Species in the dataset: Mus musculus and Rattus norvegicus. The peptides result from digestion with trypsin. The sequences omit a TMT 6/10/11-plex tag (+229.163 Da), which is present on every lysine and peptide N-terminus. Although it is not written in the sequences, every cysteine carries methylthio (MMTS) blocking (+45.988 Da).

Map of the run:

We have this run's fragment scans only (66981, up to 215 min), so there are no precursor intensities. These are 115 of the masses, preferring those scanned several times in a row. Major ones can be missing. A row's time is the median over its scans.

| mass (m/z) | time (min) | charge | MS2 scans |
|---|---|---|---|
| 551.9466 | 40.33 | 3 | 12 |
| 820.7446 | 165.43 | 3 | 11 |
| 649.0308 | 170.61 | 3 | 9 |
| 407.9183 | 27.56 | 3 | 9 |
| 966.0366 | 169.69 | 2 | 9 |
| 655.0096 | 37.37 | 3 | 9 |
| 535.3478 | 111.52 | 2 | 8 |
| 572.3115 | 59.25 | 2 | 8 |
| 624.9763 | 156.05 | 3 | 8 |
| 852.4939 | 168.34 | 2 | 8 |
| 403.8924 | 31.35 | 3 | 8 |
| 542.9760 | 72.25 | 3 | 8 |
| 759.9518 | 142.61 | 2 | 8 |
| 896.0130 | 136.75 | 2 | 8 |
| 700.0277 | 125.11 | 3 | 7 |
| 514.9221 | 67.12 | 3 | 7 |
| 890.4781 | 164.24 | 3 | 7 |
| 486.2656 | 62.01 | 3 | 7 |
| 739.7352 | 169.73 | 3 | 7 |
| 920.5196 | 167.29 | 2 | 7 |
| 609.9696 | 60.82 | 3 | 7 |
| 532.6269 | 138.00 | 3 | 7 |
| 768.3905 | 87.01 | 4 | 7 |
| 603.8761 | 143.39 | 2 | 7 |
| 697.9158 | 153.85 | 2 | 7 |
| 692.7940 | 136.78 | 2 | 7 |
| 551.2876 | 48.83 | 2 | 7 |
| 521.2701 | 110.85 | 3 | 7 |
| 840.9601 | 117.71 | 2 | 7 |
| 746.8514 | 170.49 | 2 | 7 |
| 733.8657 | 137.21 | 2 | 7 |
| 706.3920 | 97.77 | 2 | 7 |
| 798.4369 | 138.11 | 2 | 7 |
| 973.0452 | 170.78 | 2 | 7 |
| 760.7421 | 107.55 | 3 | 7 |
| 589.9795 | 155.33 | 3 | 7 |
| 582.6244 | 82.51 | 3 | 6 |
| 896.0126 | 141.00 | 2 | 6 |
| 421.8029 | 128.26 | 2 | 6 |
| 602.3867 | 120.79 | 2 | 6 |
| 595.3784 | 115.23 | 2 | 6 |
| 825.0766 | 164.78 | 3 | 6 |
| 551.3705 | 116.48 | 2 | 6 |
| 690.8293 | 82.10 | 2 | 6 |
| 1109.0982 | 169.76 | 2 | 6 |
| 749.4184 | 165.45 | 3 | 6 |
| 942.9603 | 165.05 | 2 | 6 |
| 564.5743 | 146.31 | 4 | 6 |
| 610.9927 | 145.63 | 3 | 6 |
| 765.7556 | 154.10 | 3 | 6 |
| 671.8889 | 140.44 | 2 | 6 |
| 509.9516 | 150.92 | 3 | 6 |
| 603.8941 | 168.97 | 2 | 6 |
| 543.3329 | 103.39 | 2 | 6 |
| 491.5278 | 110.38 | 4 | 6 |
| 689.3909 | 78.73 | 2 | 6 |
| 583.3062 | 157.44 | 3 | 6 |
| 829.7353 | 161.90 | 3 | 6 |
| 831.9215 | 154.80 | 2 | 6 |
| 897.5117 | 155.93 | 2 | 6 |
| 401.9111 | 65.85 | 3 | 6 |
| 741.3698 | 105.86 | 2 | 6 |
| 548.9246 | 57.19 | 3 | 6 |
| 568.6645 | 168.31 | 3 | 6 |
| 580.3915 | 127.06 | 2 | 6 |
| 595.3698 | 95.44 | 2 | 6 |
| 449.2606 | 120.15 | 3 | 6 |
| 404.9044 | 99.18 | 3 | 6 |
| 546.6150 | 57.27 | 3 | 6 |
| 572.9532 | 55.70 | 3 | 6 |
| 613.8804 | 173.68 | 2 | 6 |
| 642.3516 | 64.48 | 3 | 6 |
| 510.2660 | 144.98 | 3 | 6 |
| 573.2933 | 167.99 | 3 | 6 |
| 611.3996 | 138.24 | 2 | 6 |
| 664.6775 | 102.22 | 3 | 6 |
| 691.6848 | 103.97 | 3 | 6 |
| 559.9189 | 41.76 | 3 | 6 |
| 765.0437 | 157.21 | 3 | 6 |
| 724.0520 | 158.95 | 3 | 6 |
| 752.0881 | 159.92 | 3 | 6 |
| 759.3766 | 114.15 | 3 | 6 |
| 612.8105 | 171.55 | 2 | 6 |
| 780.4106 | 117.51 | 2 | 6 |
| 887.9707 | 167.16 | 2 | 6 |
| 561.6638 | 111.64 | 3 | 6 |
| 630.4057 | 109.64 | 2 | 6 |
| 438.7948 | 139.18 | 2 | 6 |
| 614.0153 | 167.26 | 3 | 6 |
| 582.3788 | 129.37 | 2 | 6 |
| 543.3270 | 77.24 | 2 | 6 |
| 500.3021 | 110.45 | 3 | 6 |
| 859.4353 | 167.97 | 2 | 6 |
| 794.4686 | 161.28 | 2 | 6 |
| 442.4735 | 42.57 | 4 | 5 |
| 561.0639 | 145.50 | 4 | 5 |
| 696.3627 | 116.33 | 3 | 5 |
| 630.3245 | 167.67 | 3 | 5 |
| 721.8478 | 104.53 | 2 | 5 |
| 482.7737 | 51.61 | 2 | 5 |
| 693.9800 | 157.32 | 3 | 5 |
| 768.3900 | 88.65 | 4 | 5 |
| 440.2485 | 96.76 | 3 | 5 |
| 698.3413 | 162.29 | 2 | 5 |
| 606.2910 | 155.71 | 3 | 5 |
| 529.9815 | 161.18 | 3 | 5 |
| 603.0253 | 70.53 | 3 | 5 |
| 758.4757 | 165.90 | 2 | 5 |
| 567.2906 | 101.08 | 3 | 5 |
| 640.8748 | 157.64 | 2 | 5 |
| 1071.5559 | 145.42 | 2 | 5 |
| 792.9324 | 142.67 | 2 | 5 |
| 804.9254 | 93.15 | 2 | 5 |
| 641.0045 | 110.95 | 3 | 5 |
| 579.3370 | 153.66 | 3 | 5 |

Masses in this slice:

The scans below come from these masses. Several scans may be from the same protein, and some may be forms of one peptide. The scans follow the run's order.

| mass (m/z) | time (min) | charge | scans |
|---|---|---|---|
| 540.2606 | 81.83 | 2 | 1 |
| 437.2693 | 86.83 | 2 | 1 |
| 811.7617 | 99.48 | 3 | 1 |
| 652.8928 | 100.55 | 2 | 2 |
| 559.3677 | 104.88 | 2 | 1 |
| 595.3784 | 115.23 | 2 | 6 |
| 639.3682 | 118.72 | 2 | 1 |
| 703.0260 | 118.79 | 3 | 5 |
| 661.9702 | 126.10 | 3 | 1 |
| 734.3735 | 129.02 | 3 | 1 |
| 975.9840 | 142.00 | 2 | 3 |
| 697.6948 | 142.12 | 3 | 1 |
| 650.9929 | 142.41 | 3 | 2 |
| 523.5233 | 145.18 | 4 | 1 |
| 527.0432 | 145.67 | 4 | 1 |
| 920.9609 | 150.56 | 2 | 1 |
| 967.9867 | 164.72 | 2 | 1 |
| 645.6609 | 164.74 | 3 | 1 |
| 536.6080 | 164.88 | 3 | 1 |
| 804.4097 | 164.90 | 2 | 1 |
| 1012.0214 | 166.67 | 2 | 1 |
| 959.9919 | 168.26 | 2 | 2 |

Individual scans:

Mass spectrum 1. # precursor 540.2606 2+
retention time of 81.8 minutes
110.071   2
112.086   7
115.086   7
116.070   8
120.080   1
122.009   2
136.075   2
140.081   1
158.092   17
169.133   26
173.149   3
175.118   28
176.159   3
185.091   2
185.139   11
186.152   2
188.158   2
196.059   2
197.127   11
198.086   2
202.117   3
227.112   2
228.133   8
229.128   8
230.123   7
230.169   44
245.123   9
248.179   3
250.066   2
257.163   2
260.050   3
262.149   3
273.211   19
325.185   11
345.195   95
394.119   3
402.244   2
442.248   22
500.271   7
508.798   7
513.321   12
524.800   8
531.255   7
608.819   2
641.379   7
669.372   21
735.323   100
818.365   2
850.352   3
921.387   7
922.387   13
Putative IDs:
#1 DPVQCSR - 95%
From: Parkinson disease protein 7 homolog (Park7, O88767, Rattus norvegicus)
Peak labels:
112.086: imm. R-NH3
158.092: y(1)-NH3
169.133: PV-CO internal
175.118: y(1)
197.127: PV internal
228.133: VQ internal
230.169: intact tag
245.123: y(2)-NH3
262.149: y(2)
325.185: PVQ internal
345.195: b(1)
394.119: y(3)-NH3
442.248: b(2)
513.321: a(3)
531.255: p-H2O^2+
641.379: a(4)
669.372: b(4)
735.323: y(6)
818.365: b(5)

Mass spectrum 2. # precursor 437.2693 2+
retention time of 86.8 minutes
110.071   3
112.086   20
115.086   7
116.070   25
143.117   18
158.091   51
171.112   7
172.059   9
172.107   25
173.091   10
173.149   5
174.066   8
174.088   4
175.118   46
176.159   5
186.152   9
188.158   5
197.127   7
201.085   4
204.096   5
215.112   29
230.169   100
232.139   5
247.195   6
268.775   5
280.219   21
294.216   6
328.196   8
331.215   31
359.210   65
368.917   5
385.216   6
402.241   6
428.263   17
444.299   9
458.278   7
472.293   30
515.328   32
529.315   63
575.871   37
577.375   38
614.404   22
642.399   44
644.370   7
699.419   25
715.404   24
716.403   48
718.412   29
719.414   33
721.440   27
Putative IDs: unknown

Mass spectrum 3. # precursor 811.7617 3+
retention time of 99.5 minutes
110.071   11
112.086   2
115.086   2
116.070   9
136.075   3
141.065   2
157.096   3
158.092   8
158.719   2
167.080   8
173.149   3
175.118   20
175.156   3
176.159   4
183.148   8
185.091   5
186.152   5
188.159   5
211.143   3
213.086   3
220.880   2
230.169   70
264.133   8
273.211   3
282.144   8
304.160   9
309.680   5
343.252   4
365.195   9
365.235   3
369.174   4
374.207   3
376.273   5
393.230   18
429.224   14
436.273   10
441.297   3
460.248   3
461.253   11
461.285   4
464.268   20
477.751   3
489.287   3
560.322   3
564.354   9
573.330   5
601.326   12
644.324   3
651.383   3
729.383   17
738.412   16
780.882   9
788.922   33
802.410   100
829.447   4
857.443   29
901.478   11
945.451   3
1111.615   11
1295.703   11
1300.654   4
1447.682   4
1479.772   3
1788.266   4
Putative IDs:
#1 YAHQQPPSPSPIYSSSTK - 99%
From: Paxillin (Pxn, Q66H76, Rattus norvegicus)
Peak labels:
110.071: imm. H
136.075: imm. Y
157.096: PS-CO internal
167.080: PS-H2O internal
183.148: PI-CO internal
185.091: PS internal
211.143: PI internal
230.169: intact tag
264.133: PPS-H2O internal
282.144: PPS internal
365.195: b(4)^2+
365.235: a(1)
369.174: PSPS internal
374.207: PIY internal
376.273: y(1)
393.230: b(1)
429.224: b(5)^2+
436.273: a(2)
464.268: b(2)
477.751: b(6)^2+
564.354: y(3)
573.330: a(3)
601.326: b(3)
651.383: y(4)
729.383: b(4)
738.412: y(5)
788.922: y(13)^2+
829.447: a(5)
857.443: b(5)
901.478: y(6)
1111.615: y(8)
1295.703: y(10)
1479.772: y(12)

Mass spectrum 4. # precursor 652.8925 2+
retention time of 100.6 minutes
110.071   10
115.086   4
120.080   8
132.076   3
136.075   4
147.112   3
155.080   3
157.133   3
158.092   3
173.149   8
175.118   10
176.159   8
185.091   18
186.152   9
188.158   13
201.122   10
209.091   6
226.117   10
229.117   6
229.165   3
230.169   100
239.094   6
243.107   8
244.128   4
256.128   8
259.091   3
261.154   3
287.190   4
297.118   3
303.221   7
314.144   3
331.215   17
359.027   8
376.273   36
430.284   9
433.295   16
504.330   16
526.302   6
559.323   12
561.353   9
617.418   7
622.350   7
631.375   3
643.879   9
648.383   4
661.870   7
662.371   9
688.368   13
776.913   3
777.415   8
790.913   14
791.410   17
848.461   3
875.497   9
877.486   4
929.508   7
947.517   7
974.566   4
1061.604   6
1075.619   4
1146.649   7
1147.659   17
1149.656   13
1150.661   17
Putative IDs:
#1 TVEELQK - 99%
From: A-kinase anchor protein 9 (Akap9, Q70FJ1, Mus musculus)
Peak labels:
230.169: intact tag
303.221: a(1)
331.215: b(1)
376.273: y(1)
430.284: b(2)
504.330: y(2)
559.323: b(3)
617.418: y(3)
643.879: p-H2O^2+
688.368: b(4)
875.497: y(5)
929.508: b(6)
974.566: y(6)

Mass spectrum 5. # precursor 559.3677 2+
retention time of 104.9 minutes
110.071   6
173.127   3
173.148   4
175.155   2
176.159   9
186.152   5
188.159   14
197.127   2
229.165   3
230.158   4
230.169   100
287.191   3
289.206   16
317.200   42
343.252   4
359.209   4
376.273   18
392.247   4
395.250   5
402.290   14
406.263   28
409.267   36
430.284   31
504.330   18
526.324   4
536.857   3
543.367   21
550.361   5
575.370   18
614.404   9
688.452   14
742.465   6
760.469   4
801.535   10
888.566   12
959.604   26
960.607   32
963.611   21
Putative IDs: unidentified

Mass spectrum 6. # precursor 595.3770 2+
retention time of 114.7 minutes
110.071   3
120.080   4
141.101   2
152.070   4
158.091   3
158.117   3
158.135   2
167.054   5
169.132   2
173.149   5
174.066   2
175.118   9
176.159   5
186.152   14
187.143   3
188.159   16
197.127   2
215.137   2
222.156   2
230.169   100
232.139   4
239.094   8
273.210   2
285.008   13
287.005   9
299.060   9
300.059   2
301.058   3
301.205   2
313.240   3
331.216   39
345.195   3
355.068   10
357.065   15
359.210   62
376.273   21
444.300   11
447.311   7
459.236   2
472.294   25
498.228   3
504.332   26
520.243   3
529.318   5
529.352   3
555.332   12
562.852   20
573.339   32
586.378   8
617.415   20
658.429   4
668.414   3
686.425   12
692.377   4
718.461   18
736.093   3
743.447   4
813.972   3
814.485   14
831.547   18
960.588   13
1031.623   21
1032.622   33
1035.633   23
Putative IDs:
#1 ELTIGAK - 99%
From: Protein S100-A6 (S100a6, P05964, Rattus norvegicus)
Peak labels:
187.143: LT-CO internal
197.127: LT-H2O internal
215.137: LT internal
230.169: intact tag
331.216: a(1)
359.210: b(1)
376.273: y(1)
444.300: a(2)
447.311: y(2)
472.294: b(2)
504.332: y(3)
555.332: b(3)-H2O
573.339: b(3)
586.378: p-H2O^2+
617.415: y(4)
658.429: a(4)
668.414: b(4)-H2O
686.425: b(4)
718.461: y(5)
743.447: b(5)
814.485: b(6)
831.547: y(6)

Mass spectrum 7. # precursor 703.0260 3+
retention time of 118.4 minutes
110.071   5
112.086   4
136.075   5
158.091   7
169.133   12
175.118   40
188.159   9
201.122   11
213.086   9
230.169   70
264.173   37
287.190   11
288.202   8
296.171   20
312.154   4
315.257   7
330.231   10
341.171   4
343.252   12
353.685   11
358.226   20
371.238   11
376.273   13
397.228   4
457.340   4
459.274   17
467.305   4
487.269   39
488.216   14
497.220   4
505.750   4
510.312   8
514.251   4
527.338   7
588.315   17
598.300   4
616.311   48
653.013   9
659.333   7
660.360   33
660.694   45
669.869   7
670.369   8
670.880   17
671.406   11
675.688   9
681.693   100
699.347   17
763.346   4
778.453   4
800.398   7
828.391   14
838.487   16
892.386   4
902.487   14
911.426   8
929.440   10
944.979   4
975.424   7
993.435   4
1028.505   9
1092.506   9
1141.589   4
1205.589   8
Putative IDs:
#1 GAEEM(ox)ETVIPVDIM(ox)RR - 99%
From: Parkinson disease protein 7 homolog (Park7, O88767, Rattus norvegicus)
Peak labels:
112.086: imm. R-NH3
158.091: y(1)-NH3
175.118: y(1)
230.169: intact tag
264.173: y(4)-CH4SO^2+
287.190: b(1)
296.171: y(4)^2+
312.154: PVD internal
330.231: a(2)
353.685: y(5)^2+
358.226: b(2)
459.274: a(3)
487.269: b(3)
527.338: y(4)-CH4SO
588.315: a(4)
598.300: b(4)-H2O
616.311: b(4)
681.693: p-CH4SO^3+
699.347: b(5)-CH4SO
763.346: b(5)
828.391: b(6)-CH4SO
838.487: y(7)-CH4SO
892.386: b(6)
902.487: y(7)
929.440: b(7)-CH4SO
975.424: b(7)-H2O
993.435: b(7)
1028.505: b(8)-CH4SO
1092.506: b(8)
1141.589: b(9)-CH4SO
1205.589: b(9)

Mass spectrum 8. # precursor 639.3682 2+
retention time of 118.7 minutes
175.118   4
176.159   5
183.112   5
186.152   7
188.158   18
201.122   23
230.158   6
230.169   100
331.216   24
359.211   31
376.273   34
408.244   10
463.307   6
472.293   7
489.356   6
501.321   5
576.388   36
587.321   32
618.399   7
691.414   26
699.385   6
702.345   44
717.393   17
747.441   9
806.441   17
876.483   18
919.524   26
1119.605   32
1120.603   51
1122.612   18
Putative IDs:
#1 ELDDLSK - 99%
From: Ubiquitin/ISG15-conjugating enzyme E2 L6 (Ube2l6, Q4V8J2, Rattus norvegicus)
Peak labels:
183.112: LS-H2O internal
201.122: LS internal
230.169: intact tag
331.216: a(1)
359.211: b(1)
376.273: y(1)
463.307: y(2)
472.293: b(2)
576.388: y(3)
587.321: b(3)
691.414: y(4)
702.345: b(4)
806.441: y(5)
919.524: y(6)

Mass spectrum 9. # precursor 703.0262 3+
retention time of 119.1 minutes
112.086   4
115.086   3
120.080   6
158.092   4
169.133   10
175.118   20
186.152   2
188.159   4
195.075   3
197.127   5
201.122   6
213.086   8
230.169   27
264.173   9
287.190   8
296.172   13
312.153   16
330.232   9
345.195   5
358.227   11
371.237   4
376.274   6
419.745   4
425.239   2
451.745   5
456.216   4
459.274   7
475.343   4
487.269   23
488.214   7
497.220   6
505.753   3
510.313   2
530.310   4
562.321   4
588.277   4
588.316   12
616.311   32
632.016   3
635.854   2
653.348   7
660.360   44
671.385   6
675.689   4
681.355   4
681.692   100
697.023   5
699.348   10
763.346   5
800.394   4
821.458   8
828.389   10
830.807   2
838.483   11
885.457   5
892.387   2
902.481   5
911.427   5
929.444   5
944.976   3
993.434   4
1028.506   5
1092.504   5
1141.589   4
Same precursor as scan 7. The peaks in common include that scan's b(4), b(5), b(6), b(7), b(8), y(1), y(4)^2+ and y(7).
Putative IDs:
#1 GAEEM(ox)ETVIPVDIM(ox)RR - 99%
From: Parkinson disease protein 7 homolog (Park7, O88767, Rattus norvegicus)
Peak labels:
112.086: imm. R-NH3
158.092: y(1)-NH3
175.118: y(1)
230.169: intact tag
264.173: y(4)-CH4SO^2+
287.190: b(1)
296.172: y(4)^2+
312.153: PVD internal
330.232: a(2)
358.227: b(2)
419.745: y(7)-CH4SO^2+
425.239: IPVD internal
451.745: y(7)^2+
459.274: a(3)
487.269: b(3)
588.316: a(4)
616.311: b(4)
681.692: p-CH4SO^3+
697.023: p-H2O^3+
699.348: b(5)-CH4SO
763.346: b(5)
828.389: b(6)-CH4SO
838.483: y(7)-CH4SO
885.457: y(7)-NH3
892.387: b(6)
902.481: y(7)
993.434: b(7)
1028.506: b(8)-CH4SO
1092.504: b(8)
1141.589: b(9)-CH4SO

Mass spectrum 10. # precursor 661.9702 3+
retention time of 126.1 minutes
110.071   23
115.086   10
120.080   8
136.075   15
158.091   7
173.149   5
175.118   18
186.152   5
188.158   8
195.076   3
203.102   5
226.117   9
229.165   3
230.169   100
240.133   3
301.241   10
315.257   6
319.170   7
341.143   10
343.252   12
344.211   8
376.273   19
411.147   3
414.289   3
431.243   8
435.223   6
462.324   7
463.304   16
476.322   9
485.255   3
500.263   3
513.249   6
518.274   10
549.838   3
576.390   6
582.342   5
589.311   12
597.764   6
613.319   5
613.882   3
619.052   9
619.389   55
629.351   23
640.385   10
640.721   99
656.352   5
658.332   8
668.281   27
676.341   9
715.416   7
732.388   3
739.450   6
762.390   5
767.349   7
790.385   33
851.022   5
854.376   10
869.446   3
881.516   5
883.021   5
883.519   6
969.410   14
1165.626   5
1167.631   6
Putative IDs:
#1 NSSASNPQDSVGSLCSR - 99%
From: Paxillin (Pxn, Q66H76, Rattus norvegicus)
Peak labels:
158.091: y(1)-NH3
175.118: y(1)
230.169: intact tag
341.143: PQD internal
344.211: b(1)
411.147: y(3)
431.243: b(2)
500.263: b(3)-H2O
518.274: b(3)
589.311: b(4)
597.764: y(11)^2+
658.332: b(5)-H2O
668.281: y(6)
676.341: b(5)
762.390: a(6)
767.349: y(7)
790.385: b(6)
854.376: y(8)
969.410: y(9)

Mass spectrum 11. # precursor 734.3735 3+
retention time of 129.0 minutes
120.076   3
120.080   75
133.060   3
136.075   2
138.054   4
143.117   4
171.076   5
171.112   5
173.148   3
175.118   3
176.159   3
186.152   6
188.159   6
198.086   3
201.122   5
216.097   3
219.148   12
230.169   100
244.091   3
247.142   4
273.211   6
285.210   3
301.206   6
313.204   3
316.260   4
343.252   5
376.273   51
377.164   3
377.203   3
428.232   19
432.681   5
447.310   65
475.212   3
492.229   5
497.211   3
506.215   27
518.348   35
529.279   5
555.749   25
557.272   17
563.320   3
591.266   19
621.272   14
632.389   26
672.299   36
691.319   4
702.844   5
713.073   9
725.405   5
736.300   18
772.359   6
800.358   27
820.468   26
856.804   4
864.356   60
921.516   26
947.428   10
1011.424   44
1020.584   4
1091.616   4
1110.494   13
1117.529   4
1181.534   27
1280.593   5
Putative IDs:
#1 M(ox)DENEFVAVTSTNAAK - 99%
From: Dihydropyrimidinase-related protein 4 (Dpysl4, Q62951, Rattus norvegicus)
Peak labels:
120.080: imm. F
143.117: VA-CO internal
171.112: VA internal
198.086: TN-H2O internal
201.122: VT internal
216.097: TN internal
219.148: FV-CO internal
230.169: intact tag
244.091: EN internal
247.142: FV internal
376.273: y(1)
377.203: b(1)
428.232: b(2)-CH4SO
447.310: y(2)
492.229: b(2)
518.348: y(3)
557.272: b(3)-CH4SO
621.272: b(3)
632.389: y(4)
800.358: b(5)-CH4SO
820.468: y(6)
864.356: b(5)
921.516: y(7)
947.428: b(6)-CH4SO
1011.424: b(6)
1020.584: y(8)
1091.616: y(9)
1110.494: b(7)
1117.529: b(8)-CH4SO
1181.534: b(8)
1280.593: b(9)

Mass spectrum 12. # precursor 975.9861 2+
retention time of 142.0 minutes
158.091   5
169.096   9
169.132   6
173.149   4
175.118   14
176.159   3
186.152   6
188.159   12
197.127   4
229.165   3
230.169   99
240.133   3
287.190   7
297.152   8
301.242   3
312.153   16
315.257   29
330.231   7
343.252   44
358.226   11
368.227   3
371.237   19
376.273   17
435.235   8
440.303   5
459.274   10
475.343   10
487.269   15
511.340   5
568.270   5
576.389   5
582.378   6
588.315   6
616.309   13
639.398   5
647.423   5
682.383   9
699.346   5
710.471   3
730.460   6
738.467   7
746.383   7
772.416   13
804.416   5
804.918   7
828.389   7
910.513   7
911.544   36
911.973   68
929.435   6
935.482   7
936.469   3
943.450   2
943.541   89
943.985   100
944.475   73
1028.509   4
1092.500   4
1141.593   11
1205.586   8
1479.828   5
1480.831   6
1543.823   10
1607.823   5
Relative to scan 7, this peptide measures about 156.10 Da lighter. Shared peaks include that scan's b(1), b(2), b(3), b(4), b(8), b(9) and y(1). Shifted by that mass: that scan's y(7) to 746.383 (y(6) here).
Putative IDs:
#1 GAEEM(ox)ETVIPVDIM(ox)R - 90%
From: Parkinson disease protein 7 homolog (Park7, O88767, Rattus norvegicus)
Peak labels:
158.091: y(1)-NH3
175.118: y(1)
230.169: intact tag
287.190: b(1)
330.231: a(2)
358.226: b(2)
371.237: y(3)-CH4SO
435.235: y(3)
459.274: a(3)
487.269: b(3)
588.315: a(4)
616.309: b(4)
682.383: y(6)-CH4SO
699.346: b(5)-CH4SO
746.383: y(6)
828.389: b(6)-CH4SO
929.435: b(7)-CH4SO
943.985: p-CH4SO^2+
1028.509: b(8)-CH4SO
1092.500: b(8)
1141.593: b(9)-CH4SO
1205.586: b(9)

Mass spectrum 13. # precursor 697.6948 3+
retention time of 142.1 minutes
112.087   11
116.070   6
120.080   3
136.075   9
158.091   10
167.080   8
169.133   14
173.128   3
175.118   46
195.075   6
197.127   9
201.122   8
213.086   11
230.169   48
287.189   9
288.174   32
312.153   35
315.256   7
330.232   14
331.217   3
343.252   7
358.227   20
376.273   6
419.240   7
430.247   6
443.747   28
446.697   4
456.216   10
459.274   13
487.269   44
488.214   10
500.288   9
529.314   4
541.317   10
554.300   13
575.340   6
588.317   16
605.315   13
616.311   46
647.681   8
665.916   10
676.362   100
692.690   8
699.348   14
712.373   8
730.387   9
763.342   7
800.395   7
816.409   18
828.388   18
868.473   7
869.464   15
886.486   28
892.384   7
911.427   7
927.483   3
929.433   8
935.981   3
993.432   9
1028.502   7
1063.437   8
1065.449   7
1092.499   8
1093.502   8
Relative to scan 7, this peptide measures about 15.99 Da lighter. The peaks in common include scan 7's b(2), b(3), b(4), b(5), b(6), b(7), b(8) and y(1). Moved by the same mass, divided by the ion's charge: that scan's y(4)^2+ to 288.174, y(7) to 886.486.
Putative IDs:
#1 GAEEM(ox)ETVIPVDIMRR - 99%
From: Parkinson disease protein 7 homolog (Park7, O88767, Rattus norvegicus)
Peak labels:
112.087: imm. R-NH3
158.091: y(1)-NH3
169.133: PV-CO internal
173.128: TV-CO internal
175.118: y(1)
197.127: PV internal
201.122: TV internal
230.169: intact tag
287.189: b(1)
288.174: y(4)^2+
312.153: PVD internal
330.232: a(2)
331.217: y(2)
358.227: b(2)
443.747: y(7)^2+
459.274: a(3)
487.269: b(3)
500.288: y(8)^2+
575.340: y(4)
588.317: a(4)
616.311: b(4)
676.362: p-CH4SO^3+
699.348: b(5)-CH4SO
712.373: PVDIMR internal
763.342: b(5)
828.388: b(6)-CH4SO
868.473: y(7)-H2O
869.464: y(7)-NH3
886.486: y(7)
892.384: b(6)
929.433: b(7)-CH4SO
993.432: b(7)
1028.502: b(8)-CH4SO
1092.499: b(8)
1093.502: b(8) isotope

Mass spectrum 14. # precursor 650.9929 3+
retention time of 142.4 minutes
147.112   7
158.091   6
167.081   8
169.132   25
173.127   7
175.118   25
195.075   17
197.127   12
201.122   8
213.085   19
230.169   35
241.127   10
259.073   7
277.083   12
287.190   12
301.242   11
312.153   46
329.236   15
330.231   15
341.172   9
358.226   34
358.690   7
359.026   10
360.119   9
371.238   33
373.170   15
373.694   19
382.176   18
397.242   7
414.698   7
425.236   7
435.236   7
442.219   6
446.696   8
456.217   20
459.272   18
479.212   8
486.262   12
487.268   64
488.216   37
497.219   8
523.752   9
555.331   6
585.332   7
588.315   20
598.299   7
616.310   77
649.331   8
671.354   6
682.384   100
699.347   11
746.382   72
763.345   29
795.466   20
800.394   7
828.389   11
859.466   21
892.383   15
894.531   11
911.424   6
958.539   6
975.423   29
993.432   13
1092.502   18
The same neutral mass as scan 12, at another charge and at about the same time. The peaks in common include that scan's b(1), b(2), b(3), b(4), b(8), y(1), y(3) and y(6).
Putative IDs:
#1 GAEEM(ox)ETVIPVDIM(ox)R - 99%
From: Parkinson disease protein 7 homolog (Park7, O88767, Rattus norvegicus)
Peak labels:
158.091: y(1)-NH3
169.132: PV-CO internal
173.127: TV-CO internal
175.118: y(1)
197.127: PV internal
201.122: TV internal
230.169: intact tag
259.073: EM(ox)-H2O internal
277.083: EM(ox) internal
287.190: b(1)
312.153: PVD internal
330.231: a(2)
358.226: b(2)
371.238: y(3)-CH4SO
373.694: y(6)^2+
425.236: IPVD internal
435.236: y(3)
459.272: a(3)
486.262: y(4)-CH4SO
487.268: b(3)
585.332: y(5)-CH4SO
588.315: a(4)
598.299: b(4)-H2O
616.310: b(4)
649.331: y(5)
682.384: y(6)-CH4SO
699.347: b(5)-CH4SO
746.382: y(6)
763.345: b(5)
795.466: y(7)-CH4SO
828.389: b(6)-CH4SO
859.466: y(7)
892.383: b(6)
894.531: y(8)-CH4SO
958.539: y(8)
975.423: b(7)-H2O
993.432: b(7)
1092.502: b(8)

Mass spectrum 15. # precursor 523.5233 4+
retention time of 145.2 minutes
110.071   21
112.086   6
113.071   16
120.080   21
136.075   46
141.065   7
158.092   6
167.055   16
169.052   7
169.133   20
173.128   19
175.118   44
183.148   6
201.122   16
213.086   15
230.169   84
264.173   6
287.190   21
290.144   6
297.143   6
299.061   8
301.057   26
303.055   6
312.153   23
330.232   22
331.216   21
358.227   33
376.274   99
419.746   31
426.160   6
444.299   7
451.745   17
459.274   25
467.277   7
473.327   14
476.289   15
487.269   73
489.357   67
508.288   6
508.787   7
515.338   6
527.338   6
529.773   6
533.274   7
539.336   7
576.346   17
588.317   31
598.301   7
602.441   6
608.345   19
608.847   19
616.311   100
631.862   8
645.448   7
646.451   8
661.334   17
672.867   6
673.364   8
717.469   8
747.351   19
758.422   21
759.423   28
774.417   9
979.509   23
Same neutral mass as scan 13, in a different charge state, but 3 min later. A modification may sit on another residue here, which would move the fragments between the two sites. Recurring here: scan 13's b(1), b(2), b(3), b(4), y(1) and y(2).
Putative IDs:
#1 GAEEMETVIPVDIM(ox)RR - 99%
From: Parkinson disease protein 7 homolog (Park7, O88767, Rattus norvegicus)
Peak labels:
112.086: imm. R-NH3
158.092: y(1)-NH3
175.118: y(1)
230.169: intact tag
287.190: b(1)
312.153: PVD internal
330.232: a(2)
331.216: y(2)
358.227: b(2)
419.746: y(7)-CH4SO^2+
451.745: y(7)^2+
459.274: a(3)
476.289: y(8)-CH4SO^2+
487.269: b(3)
508.288: y(8)^2+
508.787: y(8)^2+ isotope
527.338: y(4)-CH4SO
576.346: y(10)-CH4SO^2+
588.317: a(4)
598.301: b(4)-H2O
608.345: y(10)^2+
608.847: y(10)^2+ isotope
616.311: b(4)
672.867: y(11)^2+
673.364: y(11)^2+ isotope
747.351: b(5)

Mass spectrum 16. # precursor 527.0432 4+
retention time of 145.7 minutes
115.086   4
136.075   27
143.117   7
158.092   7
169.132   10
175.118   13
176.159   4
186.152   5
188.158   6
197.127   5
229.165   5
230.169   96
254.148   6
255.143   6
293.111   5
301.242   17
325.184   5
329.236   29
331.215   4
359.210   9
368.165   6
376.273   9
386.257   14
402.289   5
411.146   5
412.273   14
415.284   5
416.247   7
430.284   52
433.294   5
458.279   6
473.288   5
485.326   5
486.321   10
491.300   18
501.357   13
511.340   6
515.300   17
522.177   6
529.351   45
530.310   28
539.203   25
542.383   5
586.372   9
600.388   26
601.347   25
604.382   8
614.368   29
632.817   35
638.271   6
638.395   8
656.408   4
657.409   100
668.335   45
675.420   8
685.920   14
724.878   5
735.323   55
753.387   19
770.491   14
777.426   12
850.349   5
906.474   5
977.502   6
Putative IDs:
#1 VTVAGLAGKDPVQCSR - 99%
From: Parkinson disease protein 7 homolog (Park7, O88767, Rattus norvegicus)
Peak labels:
158.092: y(1)-NH3
169.132: PV-CO internal
175.118: y(1)
197.127: PV internal
230.169: intact tag
301.242: a(1)
325.184: PVQ internal
329.236: b(1)
368.165: y(6)^2+
402.289: a(2)
411.146: y(3)
412.273: b(2)-H2O
415.284: GK internal
430.284: b(2)
473.288: KD internal
486.321: AGK internal
501.357: a(3)
511.340: b(3)-H2O
522.177: y(4)-NH3
529.351: b(3)
530.310: GKD internal
539.203: y(4)
600.388: b(4)
601.347: AGKD internal
632.817: y(9)^2+
638.271: y(5)
657.409: b(5)
668.335: y(10)^2+
685.920: b(10)^2+
724.878: y(11)^2+
735.323: y(6)
753.387: y(12)^2+
770.491: b(6)
850.349: y(7)

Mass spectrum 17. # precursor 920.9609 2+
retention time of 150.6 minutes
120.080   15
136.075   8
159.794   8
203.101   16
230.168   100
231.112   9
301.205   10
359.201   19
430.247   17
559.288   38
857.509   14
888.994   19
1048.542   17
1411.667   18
Putative IDs:
#1 AEEFTLQYGVDRPS - 90%
From: Ubiquitin/ISG15-conjugating enzyme E2 L6 (Ube2l6, Q4V8J2, Rattus norvegicus)
Peak labels:
120.080: imm. F
136.075: imm. Y
203.101: y(2)
230.168: intact tag
301.205: b(1)
359.201: y(3)
430.247: b(2)
559.288: b(3)
1048.542: b(7)
1411.667: y(12)

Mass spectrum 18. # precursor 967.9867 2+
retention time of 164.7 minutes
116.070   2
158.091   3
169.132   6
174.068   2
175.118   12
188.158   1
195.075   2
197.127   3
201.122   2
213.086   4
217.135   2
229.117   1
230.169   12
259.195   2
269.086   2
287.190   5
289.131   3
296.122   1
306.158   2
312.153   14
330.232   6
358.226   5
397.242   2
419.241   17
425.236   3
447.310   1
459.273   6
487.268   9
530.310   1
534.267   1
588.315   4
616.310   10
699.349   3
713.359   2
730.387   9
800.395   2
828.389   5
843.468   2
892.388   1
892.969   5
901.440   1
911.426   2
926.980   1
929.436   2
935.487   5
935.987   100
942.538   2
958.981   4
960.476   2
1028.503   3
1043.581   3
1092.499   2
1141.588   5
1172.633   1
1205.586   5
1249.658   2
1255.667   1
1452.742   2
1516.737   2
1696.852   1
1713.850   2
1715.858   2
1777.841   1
Relative to scan 14, this peptide measures about 16.00 Da lighter. The peaks in common include scan 14's b(1), b(2), b(3), b(4), b(6), b(8) and y(1). Moved by the same mass: scan 14's y(3) to 419.241, y(6) to 730.387, y(7) to 843.468, y(8) to 942.538.
Putative IDs:
#1 GAEEM(ox)ETVIPVDIMR - 99%
From: Parkinson disease protein 7 homolog (Park7, O88767, Rattus norvegicus)
Peak labels:
158.091: y(1)-NH3
175.118: y(1)
230.169: intact tag
259.195: a(1)
287.190: b(1)
289.131: y(2)-NH3
306.158: y(2)
312.153: PVD internal
330.232: a(2)
358.226: b(2)
419.241: y(3)
425.236: IPVD internal
459.273: a(3)
487.268: b(3)
534.267: y(4)
588.315: a(4)
616.310: b(4)
699.349: b(5)-CH4SO
713.359: y(6)-NH3
730.387: y(6)
828.389: b(6)-CH4SO
843.468: y(7)
892.388: b(6)
929.436: b(7)-CH4SO
935.987: p-CH4SO^2+
942.538: y(8)
958.981: p-H2O^2+
1028.503: b(8)-CH4SO
1043.581: y(9)
1092.499: b(8)
1141.588: b(9)-CH4SO
1172.633: y(10)
1205.586: b(9)
1255.667: y(11)-CH4SO
1452.742: b(12)-CH4SO
1516.737: b(12)
1696.852: b(14)-CH4SO

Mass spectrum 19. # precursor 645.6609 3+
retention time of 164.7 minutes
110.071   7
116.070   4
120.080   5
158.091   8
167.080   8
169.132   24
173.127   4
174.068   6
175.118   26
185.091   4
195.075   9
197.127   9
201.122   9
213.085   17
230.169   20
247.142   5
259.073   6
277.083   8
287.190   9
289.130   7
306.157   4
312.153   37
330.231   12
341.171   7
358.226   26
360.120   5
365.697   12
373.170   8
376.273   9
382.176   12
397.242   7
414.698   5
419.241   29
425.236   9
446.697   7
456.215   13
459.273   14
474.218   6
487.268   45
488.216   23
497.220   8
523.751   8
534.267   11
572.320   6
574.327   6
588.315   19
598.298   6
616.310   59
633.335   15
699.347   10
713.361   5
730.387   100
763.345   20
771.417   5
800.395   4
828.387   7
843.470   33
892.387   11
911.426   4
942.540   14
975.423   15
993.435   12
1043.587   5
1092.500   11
Same neutral mass as scan 18, in a different charge state and at about the same time. The peaks in common include scan 18's y(1), y(2), y(3), y(4), y(6), y(7), y(8) and y(9).
Putative IDs:
#1 GAEEM(ox)ETVIPVDIMR - 99%
From: Parkinson disease protein 7 homolog (Park7, O88767, Rattus norvegicus)
Peak labels:
158.091: y(1)-NH3
169.132: PV-CO internal
173.127: TV-CO internal
175.118: y(1)
197.127: PV internal
201.122: TV internal
230.169: intact tag
259.073: EM(ox)-H2O internal
277.083: EM(ox) internal
287.190: b(1)
289.130: y(2)-NH3
306.157: y(2)
312.153: PVD internal
330.231: a(2)
358.226: b(2)
365.697: y(6)^2+
419.241: y(3)
425.236: IPVD internal
459.273: a(3)
487.268: b(3)
534.267: y(4)
588.315: a(4)
598.298: b(4)-H2O
616.310: b(4)
633.335: y(5)
699.347: b(5)-CH4SO
713.361: y(6)-NH3
730.387: y(6)
763.345: b(5)
828.387: b(6)-CH4SO
843.470: y(7)
892.387: b(6)
942.540: y(8)
975.423: b(7)-H2O
993.435: b(7)
1043.587: y(9)
1092.500: b(8)

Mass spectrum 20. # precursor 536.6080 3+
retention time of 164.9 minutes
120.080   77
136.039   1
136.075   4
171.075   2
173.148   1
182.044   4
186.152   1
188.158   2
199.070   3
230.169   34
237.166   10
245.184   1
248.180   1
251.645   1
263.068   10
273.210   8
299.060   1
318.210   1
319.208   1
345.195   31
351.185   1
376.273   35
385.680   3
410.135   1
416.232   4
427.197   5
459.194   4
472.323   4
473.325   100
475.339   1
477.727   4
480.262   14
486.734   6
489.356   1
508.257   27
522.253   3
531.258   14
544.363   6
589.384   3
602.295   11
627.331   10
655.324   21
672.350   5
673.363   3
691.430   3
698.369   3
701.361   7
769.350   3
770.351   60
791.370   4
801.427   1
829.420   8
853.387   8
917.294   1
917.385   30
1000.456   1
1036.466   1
Putative IDs:
#1 DYFDM(ox)FAPK - 99%
From: Paxillin (Pxn, Q66H76, Rattus norvegicus)
Peak labels:
120.080: imm. F
136.075: imm. Y
230.169: intact tag
237.166: y(2)^2+
263.068: DM(ox) internal
345.195: b(1)
376.273: y(1)
410.135: FDM(ox) internal
473.325: y(2)
480.262: a(2)
508.257: b(2)
544.363: y(3)
627.331: a(3)
655.324: b(3)
691.430: y(4)
770.351: b(4)
853.387: b(5)-CH4SO
917.385: b(5)
1000.456: b(6)-CH4SO

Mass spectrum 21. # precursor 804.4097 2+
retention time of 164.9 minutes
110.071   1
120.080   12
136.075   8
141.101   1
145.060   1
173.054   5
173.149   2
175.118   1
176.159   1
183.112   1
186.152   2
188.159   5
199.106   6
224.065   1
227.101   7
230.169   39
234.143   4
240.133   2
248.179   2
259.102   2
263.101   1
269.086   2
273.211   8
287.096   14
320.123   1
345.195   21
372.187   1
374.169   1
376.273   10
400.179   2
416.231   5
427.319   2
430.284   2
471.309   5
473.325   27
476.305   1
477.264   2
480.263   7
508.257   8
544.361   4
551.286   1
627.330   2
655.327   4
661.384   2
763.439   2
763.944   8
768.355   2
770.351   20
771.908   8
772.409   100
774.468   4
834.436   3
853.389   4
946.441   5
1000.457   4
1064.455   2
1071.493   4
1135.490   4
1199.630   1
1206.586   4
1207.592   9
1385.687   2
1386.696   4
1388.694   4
The same neutral mass as scan 20, at another charge and at about the same time. Shared peaks include that scan's b(1), b(2), b(3), b(4), y(1), y(2) and y(3).
Putative IDs:
#1 DYFDM(ox)FAPK - 99%
From: Paxillin (Pxn, Q66H76, Rattus norvegicus)
Peak labels:
120.080: imm. F
136.075: imm. Y
230.169: intact tag
345.195: b(1)
376.273: y(1)
473.325: y(2)
480.263: a(2)
508.257: b(2)
544.361: y(3)
627.330: a(3)
655.327: b(3)
770.351: b(4)
772.409: p-CH4SO^2+
774.468: y(5)-CH4SO
853.389: b(5)-CH4SO
1000.457: b(6)-CH4SO
1064.455: b(6)
1071.493: b(7)-CH4SO
1135.490: b(7)
1199.630: y(8)-CH4SO

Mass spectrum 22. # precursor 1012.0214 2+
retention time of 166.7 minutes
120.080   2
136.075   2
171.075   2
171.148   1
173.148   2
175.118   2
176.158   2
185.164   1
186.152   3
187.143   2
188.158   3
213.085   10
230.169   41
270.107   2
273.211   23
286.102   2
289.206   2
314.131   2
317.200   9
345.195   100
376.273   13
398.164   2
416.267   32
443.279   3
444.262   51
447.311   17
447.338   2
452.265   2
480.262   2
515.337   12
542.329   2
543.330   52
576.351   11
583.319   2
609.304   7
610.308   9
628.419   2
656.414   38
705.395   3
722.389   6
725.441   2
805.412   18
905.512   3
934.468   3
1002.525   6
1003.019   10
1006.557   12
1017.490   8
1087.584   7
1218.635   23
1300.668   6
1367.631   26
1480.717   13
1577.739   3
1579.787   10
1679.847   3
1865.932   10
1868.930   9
Putative IDs:
#1 DVVICPDTSLEEAK - 99%
From: Parkinson disease protein 7 homolog (Park7, O88767, Rattus norvegicus)
Peak labels:
213.085: PD internal
230.169: intact tag
314.131: PDT internal
317.200: a(1)
345.195: b(1)
376.273: y(1)
416.267: a(2)
444.262: b(2)
447.311: y(2)
515.337: a(3)
543.330: b(3)
576.351: y(3)
628.419: a(4)
656.414: b(4)
705.395: y(4)
805.412: b(5)
905.512: y(6)
1003.019: p-H2O^2+
1006.557: y(7)
1017.490: b(7)
1218.635: y(9)
1367.631: y(10)
1480.717: y(11)
1579.787: y(12)

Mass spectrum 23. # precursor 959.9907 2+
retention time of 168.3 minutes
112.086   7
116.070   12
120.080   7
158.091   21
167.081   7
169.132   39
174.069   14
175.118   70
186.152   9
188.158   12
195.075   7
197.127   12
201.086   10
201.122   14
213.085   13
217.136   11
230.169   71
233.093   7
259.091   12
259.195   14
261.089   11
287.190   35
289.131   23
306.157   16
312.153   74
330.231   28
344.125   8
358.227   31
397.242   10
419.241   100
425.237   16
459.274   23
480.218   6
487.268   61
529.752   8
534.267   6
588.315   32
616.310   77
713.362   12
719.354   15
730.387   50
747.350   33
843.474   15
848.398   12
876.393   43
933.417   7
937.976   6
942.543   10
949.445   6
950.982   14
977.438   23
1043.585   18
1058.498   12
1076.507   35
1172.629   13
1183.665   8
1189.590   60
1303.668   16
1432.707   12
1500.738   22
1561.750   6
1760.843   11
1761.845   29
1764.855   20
Against scan 18, the neutral mass is about 15.99 Da lighter. Recurring here: scan 18's y(2), y(3), y(4), y(6), y(7), y(8), y(9) and y(10). Moved by the same mass: that scan's b(6) to 876.393, b(8) to 1076.507, b(9) to 1189.590, b(12) to 1500.738.
Putative IDs:
#1 GAEEMETVIPVDIMR - 99%
From: Parkinson disease protein 7 homolog (Park7, O88767, Rattus norvegicus)
Peak labels:
112.086: imm. R-NH3
158.091: y(1)-NH3
169.132: PV-CO internal
175.118: y(1)
197.127: PV internal
201.086: AE internal
201.122: TV internal
230.169: intact tag
233.093: EM-CO internal
259.091: EE internal
259.195: a(1)
261.089: EM internal
287.190: b(1)
289.131: y(2)-NH3
306.157: y(2)
312.153: PVD internal
330.231: a(2)
358.227: b(2)
419.241: y(3)
425.237: IPVD internal
459.274: a(3)
487.268: b(3)
534.267: y(4)
588.315: a(4)
616.310: b(4)
713.362: y(6)-NH3
719.354: a(5)
730.387: y(6)
747.350: b(5)
843.474: y(7)
848.398: a(6)
876.393: b(6)
942.543: y(8)
949.445: a(7)
950.982: p-H2O^2+
977.438: b(7)
1043.585: y(9)
1058.498: b(8)-H2O
1076.507: b(8)
1172.629: y(10)
1189.590: b(9)
1303.668: y(11)
1432.707: y(12)
1500.738: b(12)
1561.750: y(13)

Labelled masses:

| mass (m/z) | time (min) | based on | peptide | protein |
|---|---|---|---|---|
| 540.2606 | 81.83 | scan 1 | DPVQCSR | Park7 |
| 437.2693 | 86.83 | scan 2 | not assigned | - |
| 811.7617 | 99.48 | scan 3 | YAHQQPPSPSPIYSSSTK | Pxn |
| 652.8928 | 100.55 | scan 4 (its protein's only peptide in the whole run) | TVEELQK | Akap9 (rests on one peptide) |
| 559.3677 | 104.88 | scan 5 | not assigned | - |
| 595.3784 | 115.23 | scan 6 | ELTIGAK | S100a6 |
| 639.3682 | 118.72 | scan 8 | ELDDLSK | Ube2l6 |
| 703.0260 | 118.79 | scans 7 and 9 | GAEEM(ox)ETVIPVDIM(ox)RR | Park7 |
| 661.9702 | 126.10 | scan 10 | NSSASNPQDSVGSLCSR | Pxn |
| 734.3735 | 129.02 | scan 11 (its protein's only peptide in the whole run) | M(ox)DENEFVAVTSTNAAK | Dpysl4 (rests on one peptide) |
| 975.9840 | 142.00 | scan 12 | GAEEM(ox)ETVIPVDIM(ox)R | Park7 |
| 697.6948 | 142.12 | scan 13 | GAEEM(ox)ETVIPVDIMRR | Park7 |
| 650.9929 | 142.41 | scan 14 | GAEEM(ox)ETVIPVDIM(ox)R | Park7 |
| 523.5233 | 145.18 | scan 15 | GAEEMETVIPVDIM(ox)RR | Park7 |
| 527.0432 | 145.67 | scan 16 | VTVAGLAGKDPVQCSR | Park7 |
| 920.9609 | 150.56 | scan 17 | AEEFTLQYGVDRPS | Ube2l6 |
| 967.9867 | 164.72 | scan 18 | GAEEM(ox)ETVIPVDIMR | Park7 |
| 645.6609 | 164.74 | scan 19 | GAEEM(ox)ETVIPVDIMR | Park7 |
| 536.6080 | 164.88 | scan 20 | DYFDM(ox)FAPK | Pxn |
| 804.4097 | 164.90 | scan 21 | DYFDM(ox)FAPK | Pxn |
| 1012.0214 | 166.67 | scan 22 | DVVICPDTSLEEAK | Park7 |
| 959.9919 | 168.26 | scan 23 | GAEEMETVIPVDIMR | Park7 |

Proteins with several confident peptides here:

- Scans 1, 7, 9, 12, 13, 14, 15, 16, 18, 19, 22 and 23: 5 peptides of Parkinson disease protein 7 homolog (Park7, O88767, Rattus norvegicus). These scans cover residues 13-28 and 33-62 of its 189 residues.
- Scans 3, 10, 20 and 21: 3 peptides of Paxillin (Pxn, Q66H76, Rattus norvegicus). These scans cover residues 76-110 and 462-470 of its 586 residues.
- Scans 8 and 17: 2 peptides of Ubiquitin/ISG15-conjugating enzyme E2 L6 (Ube2l6, Q4V8J2, Rattus norvegicus). These scans cover residues 10-16 and 140-153 of its 153 residues.